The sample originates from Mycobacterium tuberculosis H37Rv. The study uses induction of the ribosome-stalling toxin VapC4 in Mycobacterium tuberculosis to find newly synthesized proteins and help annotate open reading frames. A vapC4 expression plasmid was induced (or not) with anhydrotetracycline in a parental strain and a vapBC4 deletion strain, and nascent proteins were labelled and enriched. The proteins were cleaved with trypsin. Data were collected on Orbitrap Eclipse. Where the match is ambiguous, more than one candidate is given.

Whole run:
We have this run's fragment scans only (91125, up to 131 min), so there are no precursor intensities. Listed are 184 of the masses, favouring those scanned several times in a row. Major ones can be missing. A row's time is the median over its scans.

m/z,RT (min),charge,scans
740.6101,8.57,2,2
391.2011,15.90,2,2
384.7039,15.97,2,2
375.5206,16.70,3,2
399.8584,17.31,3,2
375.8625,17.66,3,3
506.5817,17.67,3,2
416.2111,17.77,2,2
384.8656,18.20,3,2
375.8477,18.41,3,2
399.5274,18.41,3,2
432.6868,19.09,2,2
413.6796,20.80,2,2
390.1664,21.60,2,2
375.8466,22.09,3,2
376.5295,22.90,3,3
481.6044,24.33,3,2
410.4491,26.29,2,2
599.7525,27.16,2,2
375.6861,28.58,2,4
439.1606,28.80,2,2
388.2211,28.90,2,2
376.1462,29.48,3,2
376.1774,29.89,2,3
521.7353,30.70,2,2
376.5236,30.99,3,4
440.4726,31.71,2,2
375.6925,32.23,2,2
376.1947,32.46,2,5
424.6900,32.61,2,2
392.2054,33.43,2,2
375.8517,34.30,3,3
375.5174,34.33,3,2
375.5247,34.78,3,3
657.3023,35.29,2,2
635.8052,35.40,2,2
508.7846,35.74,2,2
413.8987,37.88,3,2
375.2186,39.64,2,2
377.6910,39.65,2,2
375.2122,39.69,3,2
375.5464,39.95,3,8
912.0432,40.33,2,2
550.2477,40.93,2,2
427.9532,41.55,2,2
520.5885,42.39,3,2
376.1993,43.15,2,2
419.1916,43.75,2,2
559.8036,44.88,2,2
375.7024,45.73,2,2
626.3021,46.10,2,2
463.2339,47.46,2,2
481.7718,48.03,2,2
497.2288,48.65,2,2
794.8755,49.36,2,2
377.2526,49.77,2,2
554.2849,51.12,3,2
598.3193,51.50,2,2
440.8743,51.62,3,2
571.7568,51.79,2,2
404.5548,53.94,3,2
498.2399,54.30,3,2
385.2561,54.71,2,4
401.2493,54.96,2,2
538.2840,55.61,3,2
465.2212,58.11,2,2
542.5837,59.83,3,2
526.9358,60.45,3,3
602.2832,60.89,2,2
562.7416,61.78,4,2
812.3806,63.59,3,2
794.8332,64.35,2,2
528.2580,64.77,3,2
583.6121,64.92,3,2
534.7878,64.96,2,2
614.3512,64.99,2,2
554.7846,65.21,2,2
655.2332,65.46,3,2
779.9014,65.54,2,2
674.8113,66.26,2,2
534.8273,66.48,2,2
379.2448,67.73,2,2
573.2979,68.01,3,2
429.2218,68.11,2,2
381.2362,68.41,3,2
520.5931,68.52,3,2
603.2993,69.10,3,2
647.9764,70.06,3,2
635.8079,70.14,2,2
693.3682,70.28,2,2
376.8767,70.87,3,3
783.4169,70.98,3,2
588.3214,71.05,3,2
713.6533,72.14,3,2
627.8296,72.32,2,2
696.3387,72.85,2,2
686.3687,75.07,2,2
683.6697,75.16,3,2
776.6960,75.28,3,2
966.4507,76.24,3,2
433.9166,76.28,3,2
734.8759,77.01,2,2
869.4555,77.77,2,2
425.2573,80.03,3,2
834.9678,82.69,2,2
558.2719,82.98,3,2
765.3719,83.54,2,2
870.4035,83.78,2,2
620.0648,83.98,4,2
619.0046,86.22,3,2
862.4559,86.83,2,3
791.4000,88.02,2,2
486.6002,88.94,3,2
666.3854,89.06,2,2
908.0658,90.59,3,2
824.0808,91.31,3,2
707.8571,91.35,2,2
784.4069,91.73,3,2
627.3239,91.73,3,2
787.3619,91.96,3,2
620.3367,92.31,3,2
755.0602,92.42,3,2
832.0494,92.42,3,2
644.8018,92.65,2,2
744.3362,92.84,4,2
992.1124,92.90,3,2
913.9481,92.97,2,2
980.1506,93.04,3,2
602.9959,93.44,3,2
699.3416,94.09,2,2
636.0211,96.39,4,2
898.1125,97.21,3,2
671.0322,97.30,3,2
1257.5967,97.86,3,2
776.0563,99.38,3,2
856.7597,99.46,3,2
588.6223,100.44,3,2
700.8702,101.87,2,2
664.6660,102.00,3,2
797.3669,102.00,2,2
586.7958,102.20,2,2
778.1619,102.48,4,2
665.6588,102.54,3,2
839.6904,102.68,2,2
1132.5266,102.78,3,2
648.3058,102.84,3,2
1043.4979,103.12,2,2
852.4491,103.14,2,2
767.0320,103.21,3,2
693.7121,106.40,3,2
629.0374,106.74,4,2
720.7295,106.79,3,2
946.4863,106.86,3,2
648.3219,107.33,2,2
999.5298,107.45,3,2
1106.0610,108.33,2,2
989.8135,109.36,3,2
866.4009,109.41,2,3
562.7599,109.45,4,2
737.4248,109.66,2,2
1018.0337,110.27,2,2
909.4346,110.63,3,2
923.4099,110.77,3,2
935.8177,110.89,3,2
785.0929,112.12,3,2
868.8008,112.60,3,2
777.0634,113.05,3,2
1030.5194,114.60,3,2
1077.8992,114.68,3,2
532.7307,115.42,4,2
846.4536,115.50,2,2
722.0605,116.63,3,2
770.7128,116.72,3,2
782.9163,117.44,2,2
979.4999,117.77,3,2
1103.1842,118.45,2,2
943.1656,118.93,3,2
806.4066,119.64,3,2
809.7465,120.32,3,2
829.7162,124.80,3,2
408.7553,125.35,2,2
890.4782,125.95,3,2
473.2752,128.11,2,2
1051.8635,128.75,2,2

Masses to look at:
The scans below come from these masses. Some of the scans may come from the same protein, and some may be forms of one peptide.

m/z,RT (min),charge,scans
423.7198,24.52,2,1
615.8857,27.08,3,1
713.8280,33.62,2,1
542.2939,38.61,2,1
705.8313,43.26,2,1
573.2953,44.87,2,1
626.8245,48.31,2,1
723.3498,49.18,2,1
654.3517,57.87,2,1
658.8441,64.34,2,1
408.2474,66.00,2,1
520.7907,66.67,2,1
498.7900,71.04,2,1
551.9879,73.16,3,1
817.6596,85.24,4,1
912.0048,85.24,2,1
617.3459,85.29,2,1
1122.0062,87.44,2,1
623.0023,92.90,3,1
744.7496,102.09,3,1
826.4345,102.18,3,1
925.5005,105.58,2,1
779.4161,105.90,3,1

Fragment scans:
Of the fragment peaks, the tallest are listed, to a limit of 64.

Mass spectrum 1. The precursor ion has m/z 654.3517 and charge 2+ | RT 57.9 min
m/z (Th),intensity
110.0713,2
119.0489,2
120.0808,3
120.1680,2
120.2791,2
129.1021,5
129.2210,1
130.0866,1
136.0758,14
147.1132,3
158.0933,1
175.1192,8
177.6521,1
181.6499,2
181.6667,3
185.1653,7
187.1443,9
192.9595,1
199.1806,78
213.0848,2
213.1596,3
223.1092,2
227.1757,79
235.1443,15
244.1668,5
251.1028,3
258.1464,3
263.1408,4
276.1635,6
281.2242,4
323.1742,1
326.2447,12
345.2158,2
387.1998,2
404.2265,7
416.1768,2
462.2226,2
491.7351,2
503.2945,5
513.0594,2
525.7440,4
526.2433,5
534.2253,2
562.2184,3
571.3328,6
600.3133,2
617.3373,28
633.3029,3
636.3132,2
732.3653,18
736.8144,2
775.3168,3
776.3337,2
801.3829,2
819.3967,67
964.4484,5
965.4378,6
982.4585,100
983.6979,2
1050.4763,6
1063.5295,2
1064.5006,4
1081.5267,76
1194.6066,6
Best candidate: ILVYSDNVQTR 99%
Marked peaks:
136.0758 imm Y
158.0933 y1-NH3+
175.1192 y1+
185.1653 int. LV-CO
199.1806 a2+
213.1596 int. LV
223.1092 int. YS-CO
227.1757 b2+
235.1443 int. VY-CO
251.1028 int. YS
263.1408 int. VY
276.1635 y2+
326.2447 b3+
387.1998 y3-NH3+
404.2265 y3+
416.1768 int. SDNV
491.7351 y8++
503.2945 y4+
600.3133 y5-NH3+
617.3373 y5+
732.3653 y6+
801.3829 y7-H2O+
819.3967 y7+
964.4484 y8-H2O+
965.4378 y8-NH3+
982.4585 y8+
1064.5006 y9-NH3+
1081.5267 y9+
1194.6066 y10+

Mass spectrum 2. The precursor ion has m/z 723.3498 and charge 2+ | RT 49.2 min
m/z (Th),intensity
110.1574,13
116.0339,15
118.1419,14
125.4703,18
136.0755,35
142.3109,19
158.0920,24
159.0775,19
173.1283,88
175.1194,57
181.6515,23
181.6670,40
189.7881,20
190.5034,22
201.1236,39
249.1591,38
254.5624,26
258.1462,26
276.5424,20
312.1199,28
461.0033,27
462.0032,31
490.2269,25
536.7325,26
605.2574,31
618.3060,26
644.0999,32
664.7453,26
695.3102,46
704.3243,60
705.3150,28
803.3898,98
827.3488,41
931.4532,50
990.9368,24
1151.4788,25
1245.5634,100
Best candidate: TVGEQQVVDEADR 99%
Marked peaks:
158.0920 y1-NH3+
173.1283 a2+
175.1194 y1+
201.1236 b2+
258.1462 b3+
490.2269 y4+
605.2574 y5+
704.3243 y6+
803.3898 y7+
931.4532 y8+
1245.5634 y11+

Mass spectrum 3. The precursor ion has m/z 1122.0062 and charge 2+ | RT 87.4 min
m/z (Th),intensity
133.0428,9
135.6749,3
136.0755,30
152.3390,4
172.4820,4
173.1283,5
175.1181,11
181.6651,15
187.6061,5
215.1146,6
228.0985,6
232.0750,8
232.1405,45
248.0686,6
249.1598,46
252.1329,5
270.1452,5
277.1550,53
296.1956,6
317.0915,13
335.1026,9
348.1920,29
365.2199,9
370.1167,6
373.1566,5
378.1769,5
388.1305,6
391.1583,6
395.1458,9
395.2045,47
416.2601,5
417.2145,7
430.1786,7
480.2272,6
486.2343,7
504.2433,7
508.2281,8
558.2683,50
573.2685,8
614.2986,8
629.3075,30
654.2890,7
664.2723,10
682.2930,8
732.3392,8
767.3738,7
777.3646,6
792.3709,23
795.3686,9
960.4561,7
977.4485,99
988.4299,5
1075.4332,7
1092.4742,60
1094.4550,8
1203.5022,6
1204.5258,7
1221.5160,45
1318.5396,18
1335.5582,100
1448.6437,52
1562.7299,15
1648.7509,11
Best candidate: LYAC[Carbamidomethyl]SSLLNEDGQYAYYGR 99%
Marked peaks:
133.0428 imm C(cam)
136.0755 imm Y
175.1181 y1+
215.1146 y2-NH3+
232.0750 int. AC[Carbamidomethyl]
232.1405 y2+
248.0686 int. C[Carbamidomethyl]S
249.1598 a2+
277.1550 b2+
317.0915 int. C[Carbamidomethyl]SS-H2O
335.1026 int. C[Carbamidomethyl]SS
348.1920 b3+
378.1769 y3-NH3+
395.2045 y3+
480.2272 a4+
508.2281 b4+
558.2683 y4+
629.3075 y5+
654.2890 a6+
664.2723 b6-H2O+
682.2930 b6+
767.3738 a7+
777.3646 b7-H2O+
792.3709 y6+
795.3686 b7+
977.4485 y8+
1092.4742 y9+
1203.5022 y10-H2O+
1221.5160 y10+
1318.5396 y11-NH3+
1335.5582 y11+
1448.6437 y12+
1648.7509 y14+

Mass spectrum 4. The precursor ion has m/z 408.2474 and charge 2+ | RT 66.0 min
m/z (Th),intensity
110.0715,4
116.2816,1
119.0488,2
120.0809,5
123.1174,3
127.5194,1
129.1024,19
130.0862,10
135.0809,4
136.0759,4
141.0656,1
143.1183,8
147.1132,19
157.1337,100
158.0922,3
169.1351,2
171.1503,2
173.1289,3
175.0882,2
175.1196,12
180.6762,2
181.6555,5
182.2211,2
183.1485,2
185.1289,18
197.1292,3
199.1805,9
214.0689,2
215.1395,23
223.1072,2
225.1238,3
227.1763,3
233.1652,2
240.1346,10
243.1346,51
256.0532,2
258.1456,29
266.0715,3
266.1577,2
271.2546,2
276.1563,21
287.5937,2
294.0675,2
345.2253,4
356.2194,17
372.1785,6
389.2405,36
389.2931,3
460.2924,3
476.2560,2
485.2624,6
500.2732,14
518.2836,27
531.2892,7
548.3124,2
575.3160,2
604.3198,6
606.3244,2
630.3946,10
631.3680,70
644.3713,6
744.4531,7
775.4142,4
Best candidate: ALLELEK 99%
Marked peaks:
129.1024 y1-H2O+
130.0862 y1-NH3+
147.1132 y1+
157.1337 a2+
185.1289 b2+
199.1805 int. LL-CO
215.1395 int. LE-CO
225.1238 int. LE-H2O
227.1763 int. LL
243.1346 int. LE
258.1456 y2-H2O+
276.1563 y2+
356.2194 int. LLE
372.1785 int. ELE
389.2405 y3+
485.2624 int. LELE
500.2732 y4-H2O+
518.2836 y4+
631.3680 y5+
744.4531 y6+

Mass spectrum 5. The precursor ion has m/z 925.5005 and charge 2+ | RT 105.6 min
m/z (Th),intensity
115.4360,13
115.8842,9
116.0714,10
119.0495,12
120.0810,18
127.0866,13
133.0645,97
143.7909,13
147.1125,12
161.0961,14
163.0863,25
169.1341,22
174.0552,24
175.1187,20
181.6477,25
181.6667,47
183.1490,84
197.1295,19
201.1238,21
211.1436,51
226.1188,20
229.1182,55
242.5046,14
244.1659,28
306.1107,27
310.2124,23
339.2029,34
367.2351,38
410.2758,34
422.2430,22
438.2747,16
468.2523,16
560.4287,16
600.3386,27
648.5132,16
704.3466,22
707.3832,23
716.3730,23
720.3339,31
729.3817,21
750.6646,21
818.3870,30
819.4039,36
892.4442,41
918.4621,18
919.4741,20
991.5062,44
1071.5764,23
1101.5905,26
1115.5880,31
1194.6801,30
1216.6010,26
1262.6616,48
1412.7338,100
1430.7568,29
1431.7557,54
Best candidate: PIVGAPVDALVNLADEEK 99%
Marked peaks:
147.1125 y1+
183.1490 a2+
211.1436 b2+
226.1188 int. GAP
310.2124 b3+
367.2351 b4+
410.2758 a5+
438.2747 b5+
704.3466 y6+
818.3870 y7+
1101.5905 y10+
1216.6010 y11+
1412.7338 y13+

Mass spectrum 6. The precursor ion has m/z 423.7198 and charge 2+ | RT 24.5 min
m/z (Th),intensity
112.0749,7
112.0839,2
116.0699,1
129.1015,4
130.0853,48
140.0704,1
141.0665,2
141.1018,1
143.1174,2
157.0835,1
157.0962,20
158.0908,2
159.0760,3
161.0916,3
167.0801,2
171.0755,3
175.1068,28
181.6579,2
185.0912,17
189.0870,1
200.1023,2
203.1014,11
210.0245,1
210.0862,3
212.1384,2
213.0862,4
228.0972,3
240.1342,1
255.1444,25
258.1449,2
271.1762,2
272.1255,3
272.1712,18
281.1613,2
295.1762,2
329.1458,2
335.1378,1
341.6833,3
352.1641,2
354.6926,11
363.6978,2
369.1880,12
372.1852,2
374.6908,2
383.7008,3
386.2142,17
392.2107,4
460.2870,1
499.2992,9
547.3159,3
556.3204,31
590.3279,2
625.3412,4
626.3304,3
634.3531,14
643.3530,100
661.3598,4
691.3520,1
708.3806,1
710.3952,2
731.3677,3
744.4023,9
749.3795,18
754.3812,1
Best candidate: PDSSTALR 90%
Marked peaks:
158.0908 y1-NH3+
185.0912 a2+
213.0862 b2+
271.1762 y2-NH3+
272.1255 a3+
460.2870 y4+
547.3159 y5+
634.3531 y6+
731.3677 y7-H2O+
749.3795 y7+

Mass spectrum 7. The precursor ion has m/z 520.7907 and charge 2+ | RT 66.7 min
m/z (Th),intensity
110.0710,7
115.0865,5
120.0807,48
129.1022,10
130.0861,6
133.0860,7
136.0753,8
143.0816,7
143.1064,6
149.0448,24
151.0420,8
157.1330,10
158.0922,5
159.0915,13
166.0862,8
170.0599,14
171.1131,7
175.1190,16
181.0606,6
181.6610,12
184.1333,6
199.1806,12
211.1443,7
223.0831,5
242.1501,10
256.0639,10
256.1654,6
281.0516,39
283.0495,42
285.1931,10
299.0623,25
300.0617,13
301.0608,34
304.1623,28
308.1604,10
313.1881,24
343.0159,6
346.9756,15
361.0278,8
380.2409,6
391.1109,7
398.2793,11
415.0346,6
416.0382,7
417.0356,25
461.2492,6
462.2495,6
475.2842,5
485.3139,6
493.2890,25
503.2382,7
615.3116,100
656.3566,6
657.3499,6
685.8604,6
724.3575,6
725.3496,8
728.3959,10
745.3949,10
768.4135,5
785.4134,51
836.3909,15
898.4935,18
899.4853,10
Best candidate: AALGLPVDER 99%
Marked peaks:
115.0865 a2+
143.0816 b2+
158.0922 y1-NH3+
175.1190 y1+
242.1501 int. ALG
256.1654 b3+
285.1931 a4+
304.1623 y2+
308.1604 y5++
313.1881 b4+
615.3116 y5+
728.3959 y6+
785.4134 y7+
898.4935 y8+

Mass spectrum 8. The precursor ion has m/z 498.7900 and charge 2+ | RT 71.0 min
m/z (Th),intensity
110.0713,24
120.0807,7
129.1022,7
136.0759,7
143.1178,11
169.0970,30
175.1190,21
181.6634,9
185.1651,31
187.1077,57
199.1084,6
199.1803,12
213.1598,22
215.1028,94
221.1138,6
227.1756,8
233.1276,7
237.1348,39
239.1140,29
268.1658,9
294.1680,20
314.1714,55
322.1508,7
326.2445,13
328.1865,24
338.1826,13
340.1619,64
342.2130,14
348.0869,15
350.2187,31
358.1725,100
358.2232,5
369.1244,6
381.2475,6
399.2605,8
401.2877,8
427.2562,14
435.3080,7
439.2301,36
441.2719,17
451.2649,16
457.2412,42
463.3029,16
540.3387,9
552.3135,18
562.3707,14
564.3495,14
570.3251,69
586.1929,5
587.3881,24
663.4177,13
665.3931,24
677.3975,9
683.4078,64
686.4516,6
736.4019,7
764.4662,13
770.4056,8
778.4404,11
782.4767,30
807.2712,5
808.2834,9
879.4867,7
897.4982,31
Best candidate: VDVLIVHTT 99%
Marked peaks:
110.0713 imm H
185.1651 int. VL-CO
187.1077 a2+
199.1803 int. LI-CO
213.1598 int. VL
215.1028 b2+
221.1138 y2+
227.1756 int. LI
237.1348 int. VH
239.1140 int. HT
314.1714 b3+
326.2445 int. VLI
328.1865 int. DVL
338.1826 int. VHT
340.1619 y3-H2O+
350.2187 int. IVH
358.1725 y3+
399.2605 a4+
427.2562 b4+
439.2301 y4-H2O+
441.2719 int. DVLI
451.2649 int. IVHT
457.2412 y4+
463.3029 int. LIVH
540.3387 b5+
552.3135 y5-H2O+
570.3251 y5+
665.3931 y6-H2O+
683.4078 y6+
764.4662 y7-H2O+
782.4767 y7+
879.4867 y8-H2O+
897.4982 y8+

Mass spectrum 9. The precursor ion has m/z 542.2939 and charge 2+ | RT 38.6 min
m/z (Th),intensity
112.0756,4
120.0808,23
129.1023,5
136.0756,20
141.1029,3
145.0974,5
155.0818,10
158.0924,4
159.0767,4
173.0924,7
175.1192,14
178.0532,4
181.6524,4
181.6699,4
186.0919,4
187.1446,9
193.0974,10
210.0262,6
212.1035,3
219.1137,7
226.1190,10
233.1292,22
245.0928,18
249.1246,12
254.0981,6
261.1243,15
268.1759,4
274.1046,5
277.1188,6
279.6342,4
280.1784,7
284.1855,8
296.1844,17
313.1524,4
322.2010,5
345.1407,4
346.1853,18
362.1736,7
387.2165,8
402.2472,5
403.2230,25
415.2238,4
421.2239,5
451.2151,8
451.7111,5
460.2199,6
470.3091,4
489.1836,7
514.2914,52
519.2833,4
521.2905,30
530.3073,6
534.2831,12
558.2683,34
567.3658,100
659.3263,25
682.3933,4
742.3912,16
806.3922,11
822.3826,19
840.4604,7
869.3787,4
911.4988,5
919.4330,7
Best candidate: ATASADPPVVR 99%
Marked peaks:
145.0974 a2+
155.0818 b2-H2O+
158.0924 y1-NH3+
173.0924 b2+
175.1192 y1+
226.1190 b3-H2O+
274.1046 int. SAD
284.1855 y5++
313.1524 b4-H2O+
345.1407 int. ASAD
470.3091 y4+
567.3658 y5+
682.3933 y6+
840.4604 y8+
911.4988 y9+

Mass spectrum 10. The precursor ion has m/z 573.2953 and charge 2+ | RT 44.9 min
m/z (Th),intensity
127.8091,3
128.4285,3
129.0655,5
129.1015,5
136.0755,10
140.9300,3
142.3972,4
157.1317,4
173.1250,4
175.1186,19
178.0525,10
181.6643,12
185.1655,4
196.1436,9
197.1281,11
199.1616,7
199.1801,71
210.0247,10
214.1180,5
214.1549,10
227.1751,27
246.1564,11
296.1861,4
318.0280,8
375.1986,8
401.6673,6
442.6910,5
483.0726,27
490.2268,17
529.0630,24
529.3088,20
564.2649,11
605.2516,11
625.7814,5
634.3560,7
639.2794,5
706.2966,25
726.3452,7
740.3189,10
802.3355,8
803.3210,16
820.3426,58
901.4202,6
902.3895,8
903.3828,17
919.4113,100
Best candidate: LIVNTDDEAR 99%
Marked peaks:
175.1186 y1+
199.1801 a2+
214.1180 int. VN
227.1751 b2+
246.1564 y2+
375.1986 y3+
401.6673 y7-H2O++
490.2268 y4+
605.2516 y5+
706.2966 y6+
802.3355 y7-H2O+
803.3210 y7-NH3+
820.3426 y7+
902.3895 y8-NH3+
919.4113 y8+

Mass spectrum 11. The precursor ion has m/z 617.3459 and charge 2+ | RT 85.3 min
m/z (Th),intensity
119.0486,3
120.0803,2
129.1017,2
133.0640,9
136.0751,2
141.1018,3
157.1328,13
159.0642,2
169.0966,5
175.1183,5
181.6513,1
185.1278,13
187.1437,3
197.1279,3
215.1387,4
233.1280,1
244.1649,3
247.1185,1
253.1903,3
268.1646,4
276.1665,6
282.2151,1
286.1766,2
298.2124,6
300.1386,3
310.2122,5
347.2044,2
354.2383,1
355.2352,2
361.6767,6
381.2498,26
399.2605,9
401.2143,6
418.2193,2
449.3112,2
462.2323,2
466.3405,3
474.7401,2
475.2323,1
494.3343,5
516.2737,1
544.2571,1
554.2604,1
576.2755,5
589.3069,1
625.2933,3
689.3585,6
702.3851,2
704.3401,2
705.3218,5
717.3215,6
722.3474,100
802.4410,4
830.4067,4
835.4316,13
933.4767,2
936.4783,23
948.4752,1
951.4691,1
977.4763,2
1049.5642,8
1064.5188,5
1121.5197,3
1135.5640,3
Best candidate: ALLTIPYGETR 99%
Marked peaks:
136.0751 imm Y
157.1328 a2+
175.1183 y1+
185.1278 b2+
187.1437 int. LT-CO
197.1279 int. LT-H2O
215.1387 int. LT
276.1665 y2+
298.2124 b3+
361.6767 y6++
381.2498 b4-H2O+
399.2605 b4+
418.2193 y7++
462.2323 y4+
494.3343 b5-H2O+
625.2933 y5+
704.3401 y6-H2O+
705.3218 y6-NH3+
722.3474 y6+
835.4316 y7+
936.4783 y8+
1049.5642 y9+

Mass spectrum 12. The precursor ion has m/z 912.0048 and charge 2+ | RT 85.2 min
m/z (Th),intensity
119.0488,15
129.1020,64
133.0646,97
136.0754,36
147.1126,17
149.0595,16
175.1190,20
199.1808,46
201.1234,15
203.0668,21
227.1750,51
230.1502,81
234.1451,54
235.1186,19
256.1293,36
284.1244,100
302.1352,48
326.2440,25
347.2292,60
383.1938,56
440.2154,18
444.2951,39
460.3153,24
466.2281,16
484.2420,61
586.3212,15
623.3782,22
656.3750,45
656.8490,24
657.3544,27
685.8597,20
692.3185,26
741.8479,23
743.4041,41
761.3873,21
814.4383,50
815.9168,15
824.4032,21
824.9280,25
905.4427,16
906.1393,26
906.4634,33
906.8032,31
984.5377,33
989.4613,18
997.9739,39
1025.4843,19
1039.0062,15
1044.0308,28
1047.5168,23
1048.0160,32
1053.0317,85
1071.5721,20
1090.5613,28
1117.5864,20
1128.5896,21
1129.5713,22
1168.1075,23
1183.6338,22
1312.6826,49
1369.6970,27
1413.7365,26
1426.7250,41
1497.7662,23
Best candidate: IIVAGGPSGSGLASPDGLVR 99%
Marked peaks:
175.1190 y1+
199.1808 a2+
227.1750 b2+
256.1293 int. ASP
326.2440 b3+
383.1938 int. PDGL
444.2951 y4+
656.3750 y6+
656.8490 y14++
657.3544 y14++ M+1
743.4041 y7+
814.4383 y8+
984.5377 y10+
1071.5721 y11+
1128.5896 y12+
1312.6826 y14+
1369.6970 y15+
1426.7250 y16+
1497.7662 y17+

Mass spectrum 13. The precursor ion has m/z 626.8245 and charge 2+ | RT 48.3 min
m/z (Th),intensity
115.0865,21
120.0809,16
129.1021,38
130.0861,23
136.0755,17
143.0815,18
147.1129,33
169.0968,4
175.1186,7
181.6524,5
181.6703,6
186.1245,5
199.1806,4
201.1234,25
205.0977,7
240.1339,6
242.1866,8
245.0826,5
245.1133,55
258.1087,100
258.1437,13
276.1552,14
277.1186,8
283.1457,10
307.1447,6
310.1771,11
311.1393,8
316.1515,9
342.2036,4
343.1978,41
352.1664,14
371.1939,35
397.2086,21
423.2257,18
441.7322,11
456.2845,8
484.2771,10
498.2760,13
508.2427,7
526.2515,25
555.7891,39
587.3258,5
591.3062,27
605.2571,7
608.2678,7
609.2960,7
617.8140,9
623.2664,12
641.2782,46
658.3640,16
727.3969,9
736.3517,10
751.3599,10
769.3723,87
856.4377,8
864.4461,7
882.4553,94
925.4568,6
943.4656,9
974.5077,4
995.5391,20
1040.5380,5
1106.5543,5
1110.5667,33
Best candidate: AADILKDESYK 99%
Marked peaks:
115.0865 a2+
129.1021 y1-H2O+
130.0861 y1-NH3+
136.0755 imm Y
143.0815 b2+
147.1129 y1+
242.1866 int. LK
258.1087 b3+
310.1771 y2+
342.2036 int. DIL
343.1978 a4+
371.1939 b4+
397.2086 y3+
441.7322 y7++
456.2845 a5+
484.2771 b5+
498.2760 y8++
508.2427 y4-H2O+
526.2515 y4+
555.7891 y9++
591.3062 y10++
617.8140 prec-H2O++
623.2664 y5-H2O+
641.2782 y5+
727.3969 b7+
751.3599 y6-H2O+
769.3723 y6+
856.4377 b8+
864.4461 y7-H2O+
882.4553 y7+
925.4568 b9-H2O+
943.4656 b9+
995.5391 y8+
1110.5667 y9+

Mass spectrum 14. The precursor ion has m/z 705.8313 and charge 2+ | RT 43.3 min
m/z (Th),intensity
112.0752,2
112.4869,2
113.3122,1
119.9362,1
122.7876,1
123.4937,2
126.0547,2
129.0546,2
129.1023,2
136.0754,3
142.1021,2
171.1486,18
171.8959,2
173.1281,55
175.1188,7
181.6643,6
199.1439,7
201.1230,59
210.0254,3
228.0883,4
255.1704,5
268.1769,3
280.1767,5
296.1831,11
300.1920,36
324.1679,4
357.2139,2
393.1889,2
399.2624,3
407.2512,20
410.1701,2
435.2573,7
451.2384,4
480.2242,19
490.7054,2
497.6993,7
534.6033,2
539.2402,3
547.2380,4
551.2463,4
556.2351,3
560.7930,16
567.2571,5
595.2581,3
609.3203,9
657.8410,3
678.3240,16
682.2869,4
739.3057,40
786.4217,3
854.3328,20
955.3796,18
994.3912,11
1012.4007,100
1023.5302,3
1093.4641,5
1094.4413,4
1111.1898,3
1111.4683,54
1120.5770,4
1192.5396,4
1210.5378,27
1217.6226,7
Best candidate: TVVVGTDGSDSSMR 99%
Marked peaks:
171.1486 int. VV-CO
173.1281 a2+
175.1188 y1+
199.1439 int. VV
201.1230 b2+
300.1920 b3+
357.2139 int. VVGT
393.1889 y3+
399.2624 b4+
480.2242 y4+
497.6993 y10-H2O++
547.2380 y11-H2O++
556.2351 y11++
682.2869 y6+
739.3057 y7+
854.3328 y8+
955.3796 y9+
994.3912 y10-H2O+
1012.4007 y10+
1093.4641 y11-H2O+
1094.4413 y11-NH3+
1111.4683 y11+
1192.5396 y12-H2O+
1210.5378 y12+

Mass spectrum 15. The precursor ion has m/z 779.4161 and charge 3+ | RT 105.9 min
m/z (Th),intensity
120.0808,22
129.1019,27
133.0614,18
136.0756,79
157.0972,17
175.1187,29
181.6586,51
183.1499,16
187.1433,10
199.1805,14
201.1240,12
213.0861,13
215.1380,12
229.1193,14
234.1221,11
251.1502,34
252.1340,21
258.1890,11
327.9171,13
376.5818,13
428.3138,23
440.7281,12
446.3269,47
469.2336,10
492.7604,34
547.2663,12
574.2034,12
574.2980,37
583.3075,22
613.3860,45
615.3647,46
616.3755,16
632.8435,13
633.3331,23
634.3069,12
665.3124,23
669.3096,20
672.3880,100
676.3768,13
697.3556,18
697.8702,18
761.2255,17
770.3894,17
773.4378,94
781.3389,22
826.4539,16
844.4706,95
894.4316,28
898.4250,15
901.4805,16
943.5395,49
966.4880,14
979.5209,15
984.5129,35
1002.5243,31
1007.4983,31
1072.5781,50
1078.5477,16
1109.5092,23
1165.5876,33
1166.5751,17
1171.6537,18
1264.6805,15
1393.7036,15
Best candidate: LHPDLPDLTYVEVATGPMVIR 99%
Marked peaks:
136.0756 imm Y
175.1187 y1+
187.1433 int. LT-CO
201.1240 int. DL-CO
213.0861 int. PD
215.1380 int. LT
229.1193 int. DL
251.1502 b2+
492.7604 b9-H2O++
574.2980 b10-H2O++
583.3075 b10++
615.3647 y5+
632.8435 b11++
672.3880 y6+
697.3556 b12++
770.3894 b7-H2O+
773.4378 y7+
826.4539 y8-H2O+
844.4706 y8+
901.4805 b8+
943.5395 y9+
966.4880 b18-H2O++
984.5129 b9-H2O+
1002.5243 b9+
1072.5781 y10+
1165.5876 b10+
1171.6537 y11+
1264.6805 b11+
1393.7036 b12+
Another precursor seems to contribute: GVEFIAINTDAQALLM[Oxidation]SDADVK [z=3] - b2+ 157.0972, y6+ 634.3069, y7+ 781.3389, y8+ 894.4316, y10+ 1078.5477

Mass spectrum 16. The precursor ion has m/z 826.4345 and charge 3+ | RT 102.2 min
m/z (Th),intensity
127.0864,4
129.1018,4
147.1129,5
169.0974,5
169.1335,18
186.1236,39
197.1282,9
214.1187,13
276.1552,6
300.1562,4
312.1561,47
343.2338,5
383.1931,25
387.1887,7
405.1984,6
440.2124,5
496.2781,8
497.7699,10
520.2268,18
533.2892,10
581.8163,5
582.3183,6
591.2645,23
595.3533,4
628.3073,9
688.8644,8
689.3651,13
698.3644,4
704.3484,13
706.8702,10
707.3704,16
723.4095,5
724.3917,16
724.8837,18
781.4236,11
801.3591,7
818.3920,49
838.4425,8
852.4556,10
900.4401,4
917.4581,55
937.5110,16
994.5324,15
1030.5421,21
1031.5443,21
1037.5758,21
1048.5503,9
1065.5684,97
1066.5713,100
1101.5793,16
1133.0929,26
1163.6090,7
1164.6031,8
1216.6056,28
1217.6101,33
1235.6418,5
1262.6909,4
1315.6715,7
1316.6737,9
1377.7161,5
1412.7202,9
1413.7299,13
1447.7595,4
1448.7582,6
Against scan 5, this peptide measures about 627.30 Da heavier. The peaks in common include scan 5's y1+, y6+, y7+, y10+, y11+ and y13+. Moved by the same mass: scan 5's b2+ to 838.4425 (b7+ here), b3+ to 937.5110 (b8+ here), b4+ to 994.5324 (b9+ here), b5+ to 1065.5684 (b10+ here).
Best candidate: NVEERPIVGAPVDALVNLADEEK 99%
Marked peaks:
129.1018 y1-H2O+
147.1129 y1+
169.0974 int. AP
169.1335 int. PV-CO
186.1236 a2+
197.1282 int. PV
214.1187 b2+
276.1552 y2+
300.1562 int. DAL
312.1561 int. PVD
383.1931 int. APVD
387.1887 y3-H2O+
405.1984 y3+
496.2781 int. PVDAL
497.7699 b9++
520.2268 y4+
533.2892 b10++
581.8163 b11++
582.3183 b11++ M+1
591.2645 y5+
628.3073 b5+
688.8644 b13++
689.3651 b13++ M+1
704.3484 y6+
706.8702 y13++
707.3704 y13++ M+1
801.3591 y7-NH3+
818.3920 y7+
838.4425 b7+
900.4401 y8-NH3+
917.4581 y8+
937.5110 b8+
994.5324 b9+
1030.5421 y9+
1031.5443 y9+ M+1
1037.5758 a10+
1048.5503 b10-NH3+
1065.5684 b10+
1066.5713 b10+ M+1
1101.5793 y10+
1216.6056 y11+
1217.6101 y11+ M+1
1315.6715 y12+
1316.6737 y12+ M+1
1412.7202 y13+
1413.7299 y13+ M+1
1447.7595 b14+
1448.7582 b14+ M+1

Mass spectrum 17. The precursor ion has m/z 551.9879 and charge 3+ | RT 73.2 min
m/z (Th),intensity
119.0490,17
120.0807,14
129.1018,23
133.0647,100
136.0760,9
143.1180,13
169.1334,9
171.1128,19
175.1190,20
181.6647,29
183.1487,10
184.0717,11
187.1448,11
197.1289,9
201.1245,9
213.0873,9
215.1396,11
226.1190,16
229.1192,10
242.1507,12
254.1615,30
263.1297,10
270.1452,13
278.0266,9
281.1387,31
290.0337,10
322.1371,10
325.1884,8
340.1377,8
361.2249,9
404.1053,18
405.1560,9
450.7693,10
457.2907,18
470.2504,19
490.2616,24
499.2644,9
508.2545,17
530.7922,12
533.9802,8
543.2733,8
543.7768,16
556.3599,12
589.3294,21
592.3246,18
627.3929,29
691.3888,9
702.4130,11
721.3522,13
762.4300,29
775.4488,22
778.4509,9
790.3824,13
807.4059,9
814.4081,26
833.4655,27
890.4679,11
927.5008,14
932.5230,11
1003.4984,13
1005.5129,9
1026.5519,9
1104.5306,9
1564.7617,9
Best candidate: RGGEVISDLVAVGKPR isolated at M+1 90%
Marked peaks:
175.1190 y1+
254.1615 y2-H2O+
457.2907 y4+
499.2644 b5+
556.3599 y5+
627.3929 y6+
691.3888 b14++
814.4081 b8+
927.5008 b9+
1026.5519 b10+

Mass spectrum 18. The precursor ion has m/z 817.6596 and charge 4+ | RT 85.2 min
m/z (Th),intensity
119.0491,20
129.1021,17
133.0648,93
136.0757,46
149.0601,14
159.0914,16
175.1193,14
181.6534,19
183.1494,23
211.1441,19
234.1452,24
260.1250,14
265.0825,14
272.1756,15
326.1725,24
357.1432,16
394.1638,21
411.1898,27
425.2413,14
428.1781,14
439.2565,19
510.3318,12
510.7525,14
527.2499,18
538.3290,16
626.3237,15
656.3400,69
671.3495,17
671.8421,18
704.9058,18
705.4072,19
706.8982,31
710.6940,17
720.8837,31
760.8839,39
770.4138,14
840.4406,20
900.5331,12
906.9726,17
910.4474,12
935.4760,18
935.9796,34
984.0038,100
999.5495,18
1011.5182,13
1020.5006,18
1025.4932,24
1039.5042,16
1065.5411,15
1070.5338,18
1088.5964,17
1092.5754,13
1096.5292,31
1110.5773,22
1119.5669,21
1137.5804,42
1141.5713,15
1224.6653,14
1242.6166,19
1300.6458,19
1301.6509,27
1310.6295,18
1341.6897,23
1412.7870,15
Best candidate: WLVNGHETTVYPGSDAVVVTATEHAEAEKR isolated at M+1 90%
Marked peaks:
136.0757 imm Y
159.0914 imm W
175.1193 y1+
272.1756 a2+
357.1432 int. PGSD
510.7525 b9-H2O++
527.2499 int. PGSDAV
656.3400 y19+++
671.3495 y12++
710.6940 y20+++
720.8837 y13++
770.4138 y14++
840.4406 y7+
906.9726 y17++
935.4760 y18++
935.9796 y18++ M+1
984.0038 y19++
1020.5006 b9-H2O+
1065.5411 y20++
1070.5338 y9+
1119.5669 b10-H2O+
1137.5804 b10+
1141.5713 y10+
1242.6166 y11+
1300.6458 b11+
1301.6509 b11+ M+1
1341.6897 y12+

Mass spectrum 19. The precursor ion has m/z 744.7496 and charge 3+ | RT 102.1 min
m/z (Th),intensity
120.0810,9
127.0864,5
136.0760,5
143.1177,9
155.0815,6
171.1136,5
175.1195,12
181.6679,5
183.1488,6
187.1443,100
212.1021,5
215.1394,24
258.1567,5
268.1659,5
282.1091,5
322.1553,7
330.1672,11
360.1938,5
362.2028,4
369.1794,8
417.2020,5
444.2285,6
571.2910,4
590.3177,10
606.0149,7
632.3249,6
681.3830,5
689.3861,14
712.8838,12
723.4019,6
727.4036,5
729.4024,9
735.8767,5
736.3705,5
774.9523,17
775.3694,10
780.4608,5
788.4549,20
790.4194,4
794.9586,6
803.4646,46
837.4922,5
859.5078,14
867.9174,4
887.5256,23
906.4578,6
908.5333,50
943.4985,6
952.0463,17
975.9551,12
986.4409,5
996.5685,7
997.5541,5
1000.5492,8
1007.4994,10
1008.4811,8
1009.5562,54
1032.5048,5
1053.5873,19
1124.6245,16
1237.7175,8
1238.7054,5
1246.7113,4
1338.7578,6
Best candidate: TIDSPIGPLTLAGHGSVLTNLR 99%
Marked peaks:
143.1177 int. IG-CO
171.1136 int. IG
175.1195 y1+
187.1443 a2+
215.1394 b2+
268.1659 int. PIG
330.1672 b3+
417.2020 b4+
774.9523 y15++
794.9586 y16-NH3++
803.4646 y16++
859.5078 y8+
908.5333 y18++
952.0463 y19++
996.5685 y9+
1000.5492 y20-H2O++
1009.5562 y20++
1053.5873 y10+
1124.6245 y11+
1237.7175 y12+
1338.7578 y13+
Another precursor seems to contribute: GPHAPDSLPGGPYVVVVDLTGGK [z=3] - b2+ 155.0815, y4+ 362.2028, y6+ 590.3177, y7+ 689.3861, y8+ 788.4549, y9+ 887.5256, y12+ 1246.7113

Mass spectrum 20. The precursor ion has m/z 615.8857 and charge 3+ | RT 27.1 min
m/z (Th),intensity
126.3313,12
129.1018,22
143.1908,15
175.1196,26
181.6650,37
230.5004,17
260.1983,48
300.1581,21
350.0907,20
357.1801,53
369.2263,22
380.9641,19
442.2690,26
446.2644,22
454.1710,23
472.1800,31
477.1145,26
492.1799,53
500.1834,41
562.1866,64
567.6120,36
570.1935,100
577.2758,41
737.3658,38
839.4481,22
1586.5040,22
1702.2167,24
Best candidate: no confident match

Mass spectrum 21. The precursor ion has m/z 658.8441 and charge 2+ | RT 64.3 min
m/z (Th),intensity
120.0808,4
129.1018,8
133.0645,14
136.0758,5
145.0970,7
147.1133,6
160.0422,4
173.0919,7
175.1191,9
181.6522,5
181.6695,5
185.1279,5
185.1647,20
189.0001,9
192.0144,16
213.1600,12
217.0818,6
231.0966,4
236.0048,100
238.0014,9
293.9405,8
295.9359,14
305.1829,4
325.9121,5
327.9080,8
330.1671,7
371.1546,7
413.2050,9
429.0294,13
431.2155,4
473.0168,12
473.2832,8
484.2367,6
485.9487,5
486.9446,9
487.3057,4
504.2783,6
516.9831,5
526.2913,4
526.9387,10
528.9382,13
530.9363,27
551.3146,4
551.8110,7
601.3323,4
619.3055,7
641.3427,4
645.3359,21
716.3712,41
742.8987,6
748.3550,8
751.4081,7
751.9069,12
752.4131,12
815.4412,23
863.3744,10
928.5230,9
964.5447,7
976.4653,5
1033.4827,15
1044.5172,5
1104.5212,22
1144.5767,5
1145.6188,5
Best candidate: TASELVAGDLAGGR 99%
Marked peaks:
145.0970 a2+
173.0919 b2+
175.1191 y1+
330.1671 int. SEL
371.1546 b4-H2O+
473.2832 y5+
484.2367 b5-H2O+
645.3359 y7+
716.3712 y8+
815.4412 y9+
928.5230 y10+

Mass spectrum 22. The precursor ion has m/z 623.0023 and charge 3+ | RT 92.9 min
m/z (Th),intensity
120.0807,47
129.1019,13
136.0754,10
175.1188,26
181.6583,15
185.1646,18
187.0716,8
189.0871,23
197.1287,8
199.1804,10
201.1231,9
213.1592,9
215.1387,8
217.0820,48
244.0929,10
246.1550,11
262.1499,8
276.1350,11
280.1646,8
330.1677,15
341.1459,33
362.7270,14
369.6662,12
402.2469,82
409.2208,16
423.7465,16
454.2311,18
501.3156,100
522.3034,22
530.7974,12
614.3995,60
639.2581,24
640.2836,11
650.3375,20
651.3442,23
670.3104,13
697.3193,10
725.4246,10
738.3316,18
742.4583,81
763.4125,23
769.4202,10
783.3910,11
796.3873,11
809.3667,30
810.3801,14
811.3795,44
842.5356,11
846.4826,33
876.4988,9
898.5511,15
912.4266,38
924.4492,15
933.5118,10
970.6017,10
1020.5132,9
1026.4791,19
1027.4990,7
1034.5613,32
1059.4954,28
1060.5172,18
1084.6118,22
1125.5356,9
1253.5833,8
Best candidate: SELPDQLGEGVQIVGVAR 99%
Marked peaks:
175.1188 y1+
185.1646 int. IV-CO
187.0716 int. GE
189.0871 a2+
213.1592 int. IV
217.0820 b2+
244.0929 int. DQ
246.1550 y2+
330.1677 b3+
341.1459 int. PDQ
402.2469 y4+
454.2311 int. LPDQ
501.3156 y5+
614.3995 y6+
670.3104 b6+
725.4246 y7-NH3+
742.4583 y7+
769.4202 y15++
783.3910 b7+
898.5511 y9+
1026.4791 b10+
1084.6118 y11+
1125.5356 b11+

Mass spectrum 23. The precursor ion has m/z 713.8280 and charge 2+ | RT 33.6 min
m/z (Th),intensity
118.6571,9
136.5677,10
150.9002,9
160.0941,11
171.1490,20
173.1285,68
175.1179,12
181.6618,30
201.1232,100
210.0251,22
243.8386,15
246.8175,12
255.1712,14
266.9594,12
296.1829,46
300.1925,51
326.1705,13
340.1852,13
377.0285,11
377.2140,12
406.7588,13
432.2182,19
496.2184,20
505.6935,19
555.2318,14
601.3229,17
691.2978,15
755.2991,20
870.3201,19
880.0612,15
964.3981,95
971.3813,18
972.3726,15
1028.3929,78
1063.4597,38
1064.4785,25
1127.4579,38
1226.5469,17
Relative to scan 14, this peptide measures about 15.99 Da heavier. Recurring here: that scan's b2+, b3+ and y1+. Shifted by that mass: scan 14's y4+ to 496.2184, y7+ to 755.2991, y8+ to 870.3201, y9+ to 971.3813, y10+ to 1028.3929.
Best candidate: TVVVGTDGSDSSM[Oxidation]R 99%
Marked peaks:
173.1285 a2+
175.1179 y1+
201.1232 b2+
300.1925 b3+
432.2182 y4-CH4SO+
496.2184 y4+
505.6935 y10-H2O++
555.2318 y11-H2O++
691.2978 y7-CH4SO+
755.2991 y7+
870.3201 y8+
964.3981 y10-CH4SO+
971.3813 y9+
1028.3929 y10+
1063.4597 y11-CH4SO+
1127.4579 y11+
1226.5469 y12+

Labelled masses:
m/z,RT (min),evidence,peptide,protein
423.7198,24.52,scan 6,PDSSTALR,Rv3143
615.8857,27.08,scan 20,no label,-
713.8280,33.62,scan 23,TVVVGTDGSDSSM[Oxidation]R,Rv1636
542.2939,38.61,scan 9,ATASADPPVVR,mshA
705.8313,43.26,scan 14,TVVVGTDGSDSSMR,Rv1636
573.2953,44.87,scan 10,LIVNTDDEAR,mshA
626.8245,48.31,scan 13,AADILKDESYK,Rv1636
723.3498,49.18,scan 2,TVGEQQVVDEADR,mshA
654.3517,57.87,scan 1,ILVYSDNVQTR,Rv3143
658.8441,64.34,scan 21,TASELVAGDLAGGR,gpgS
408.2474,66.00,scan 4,ALLELEK,ogt
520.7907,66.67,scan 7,AALGLPVDER,mshA
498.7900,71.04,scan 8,VDVLIVHTT,Rv1636
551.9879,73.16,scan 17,RGGEVISDLVAVGKPR isolated at M+1,mshA
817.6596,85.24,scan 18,WLVNGHETTVYPGSDAVVVTATEHAEAEKR isolated at M+1,Rv2302
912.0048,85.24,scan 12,IIVAGGPSGSGLASPDGLVR,mshA
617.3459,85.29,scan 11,ALLTIPYGETR,ogt
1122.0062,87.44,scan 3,LYAC[Carbamidomethyl]SSLLNEDGQYAYYGR,Conserved protein (I6Y946)
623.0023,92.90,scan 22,SELPDQLGEGVQIVGVAR,Rv1546
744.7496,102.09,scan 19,TIDSPIGPLTLAGHGSVLTNLR,ogt
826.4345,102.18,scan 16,NVEERPIVGAPVDALVNLADEEK,Rv1636
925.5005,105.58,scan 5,PIVGAPVDALVNLADEEK,Rv1636
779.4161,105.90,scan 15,LHPDLPDLTYVEVATGPMVIR,Rv3143

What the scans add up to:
- Scans 1, 6 and 15: 3 peptides of Uncharacterized response regulatory protein Rv3143 (Rv3143, P9WGL7). These scans cover residues 2-20 and 31-51 of its 133 residues.
- Scans 2, 7, 9, 10, 12 and 17: 6 peptides of D-inositol 3-phosphate glycosyltransferase (mshA, P9WMY7). These scans cover residues 92-102, 200-222, 257-266, 295-314 and 455-470 of its 480 residues.
- Scans 4, 11 and 19: 3 peptides of Methylated-DNA--protein-cysteine methyltransferase (ogt, P9WJW5). These scans cover residues 6-27, 83-93 and 148-154 of its 165 residues.
- Scans 5, 8, 13, 14, 16 and 23: 5 peptides of Universal stress protein Rv1636 (Rv1636, P9WFC9). These scans cover residues 6-19, 49-59, 84-106 and 138-146 of its 146 residues.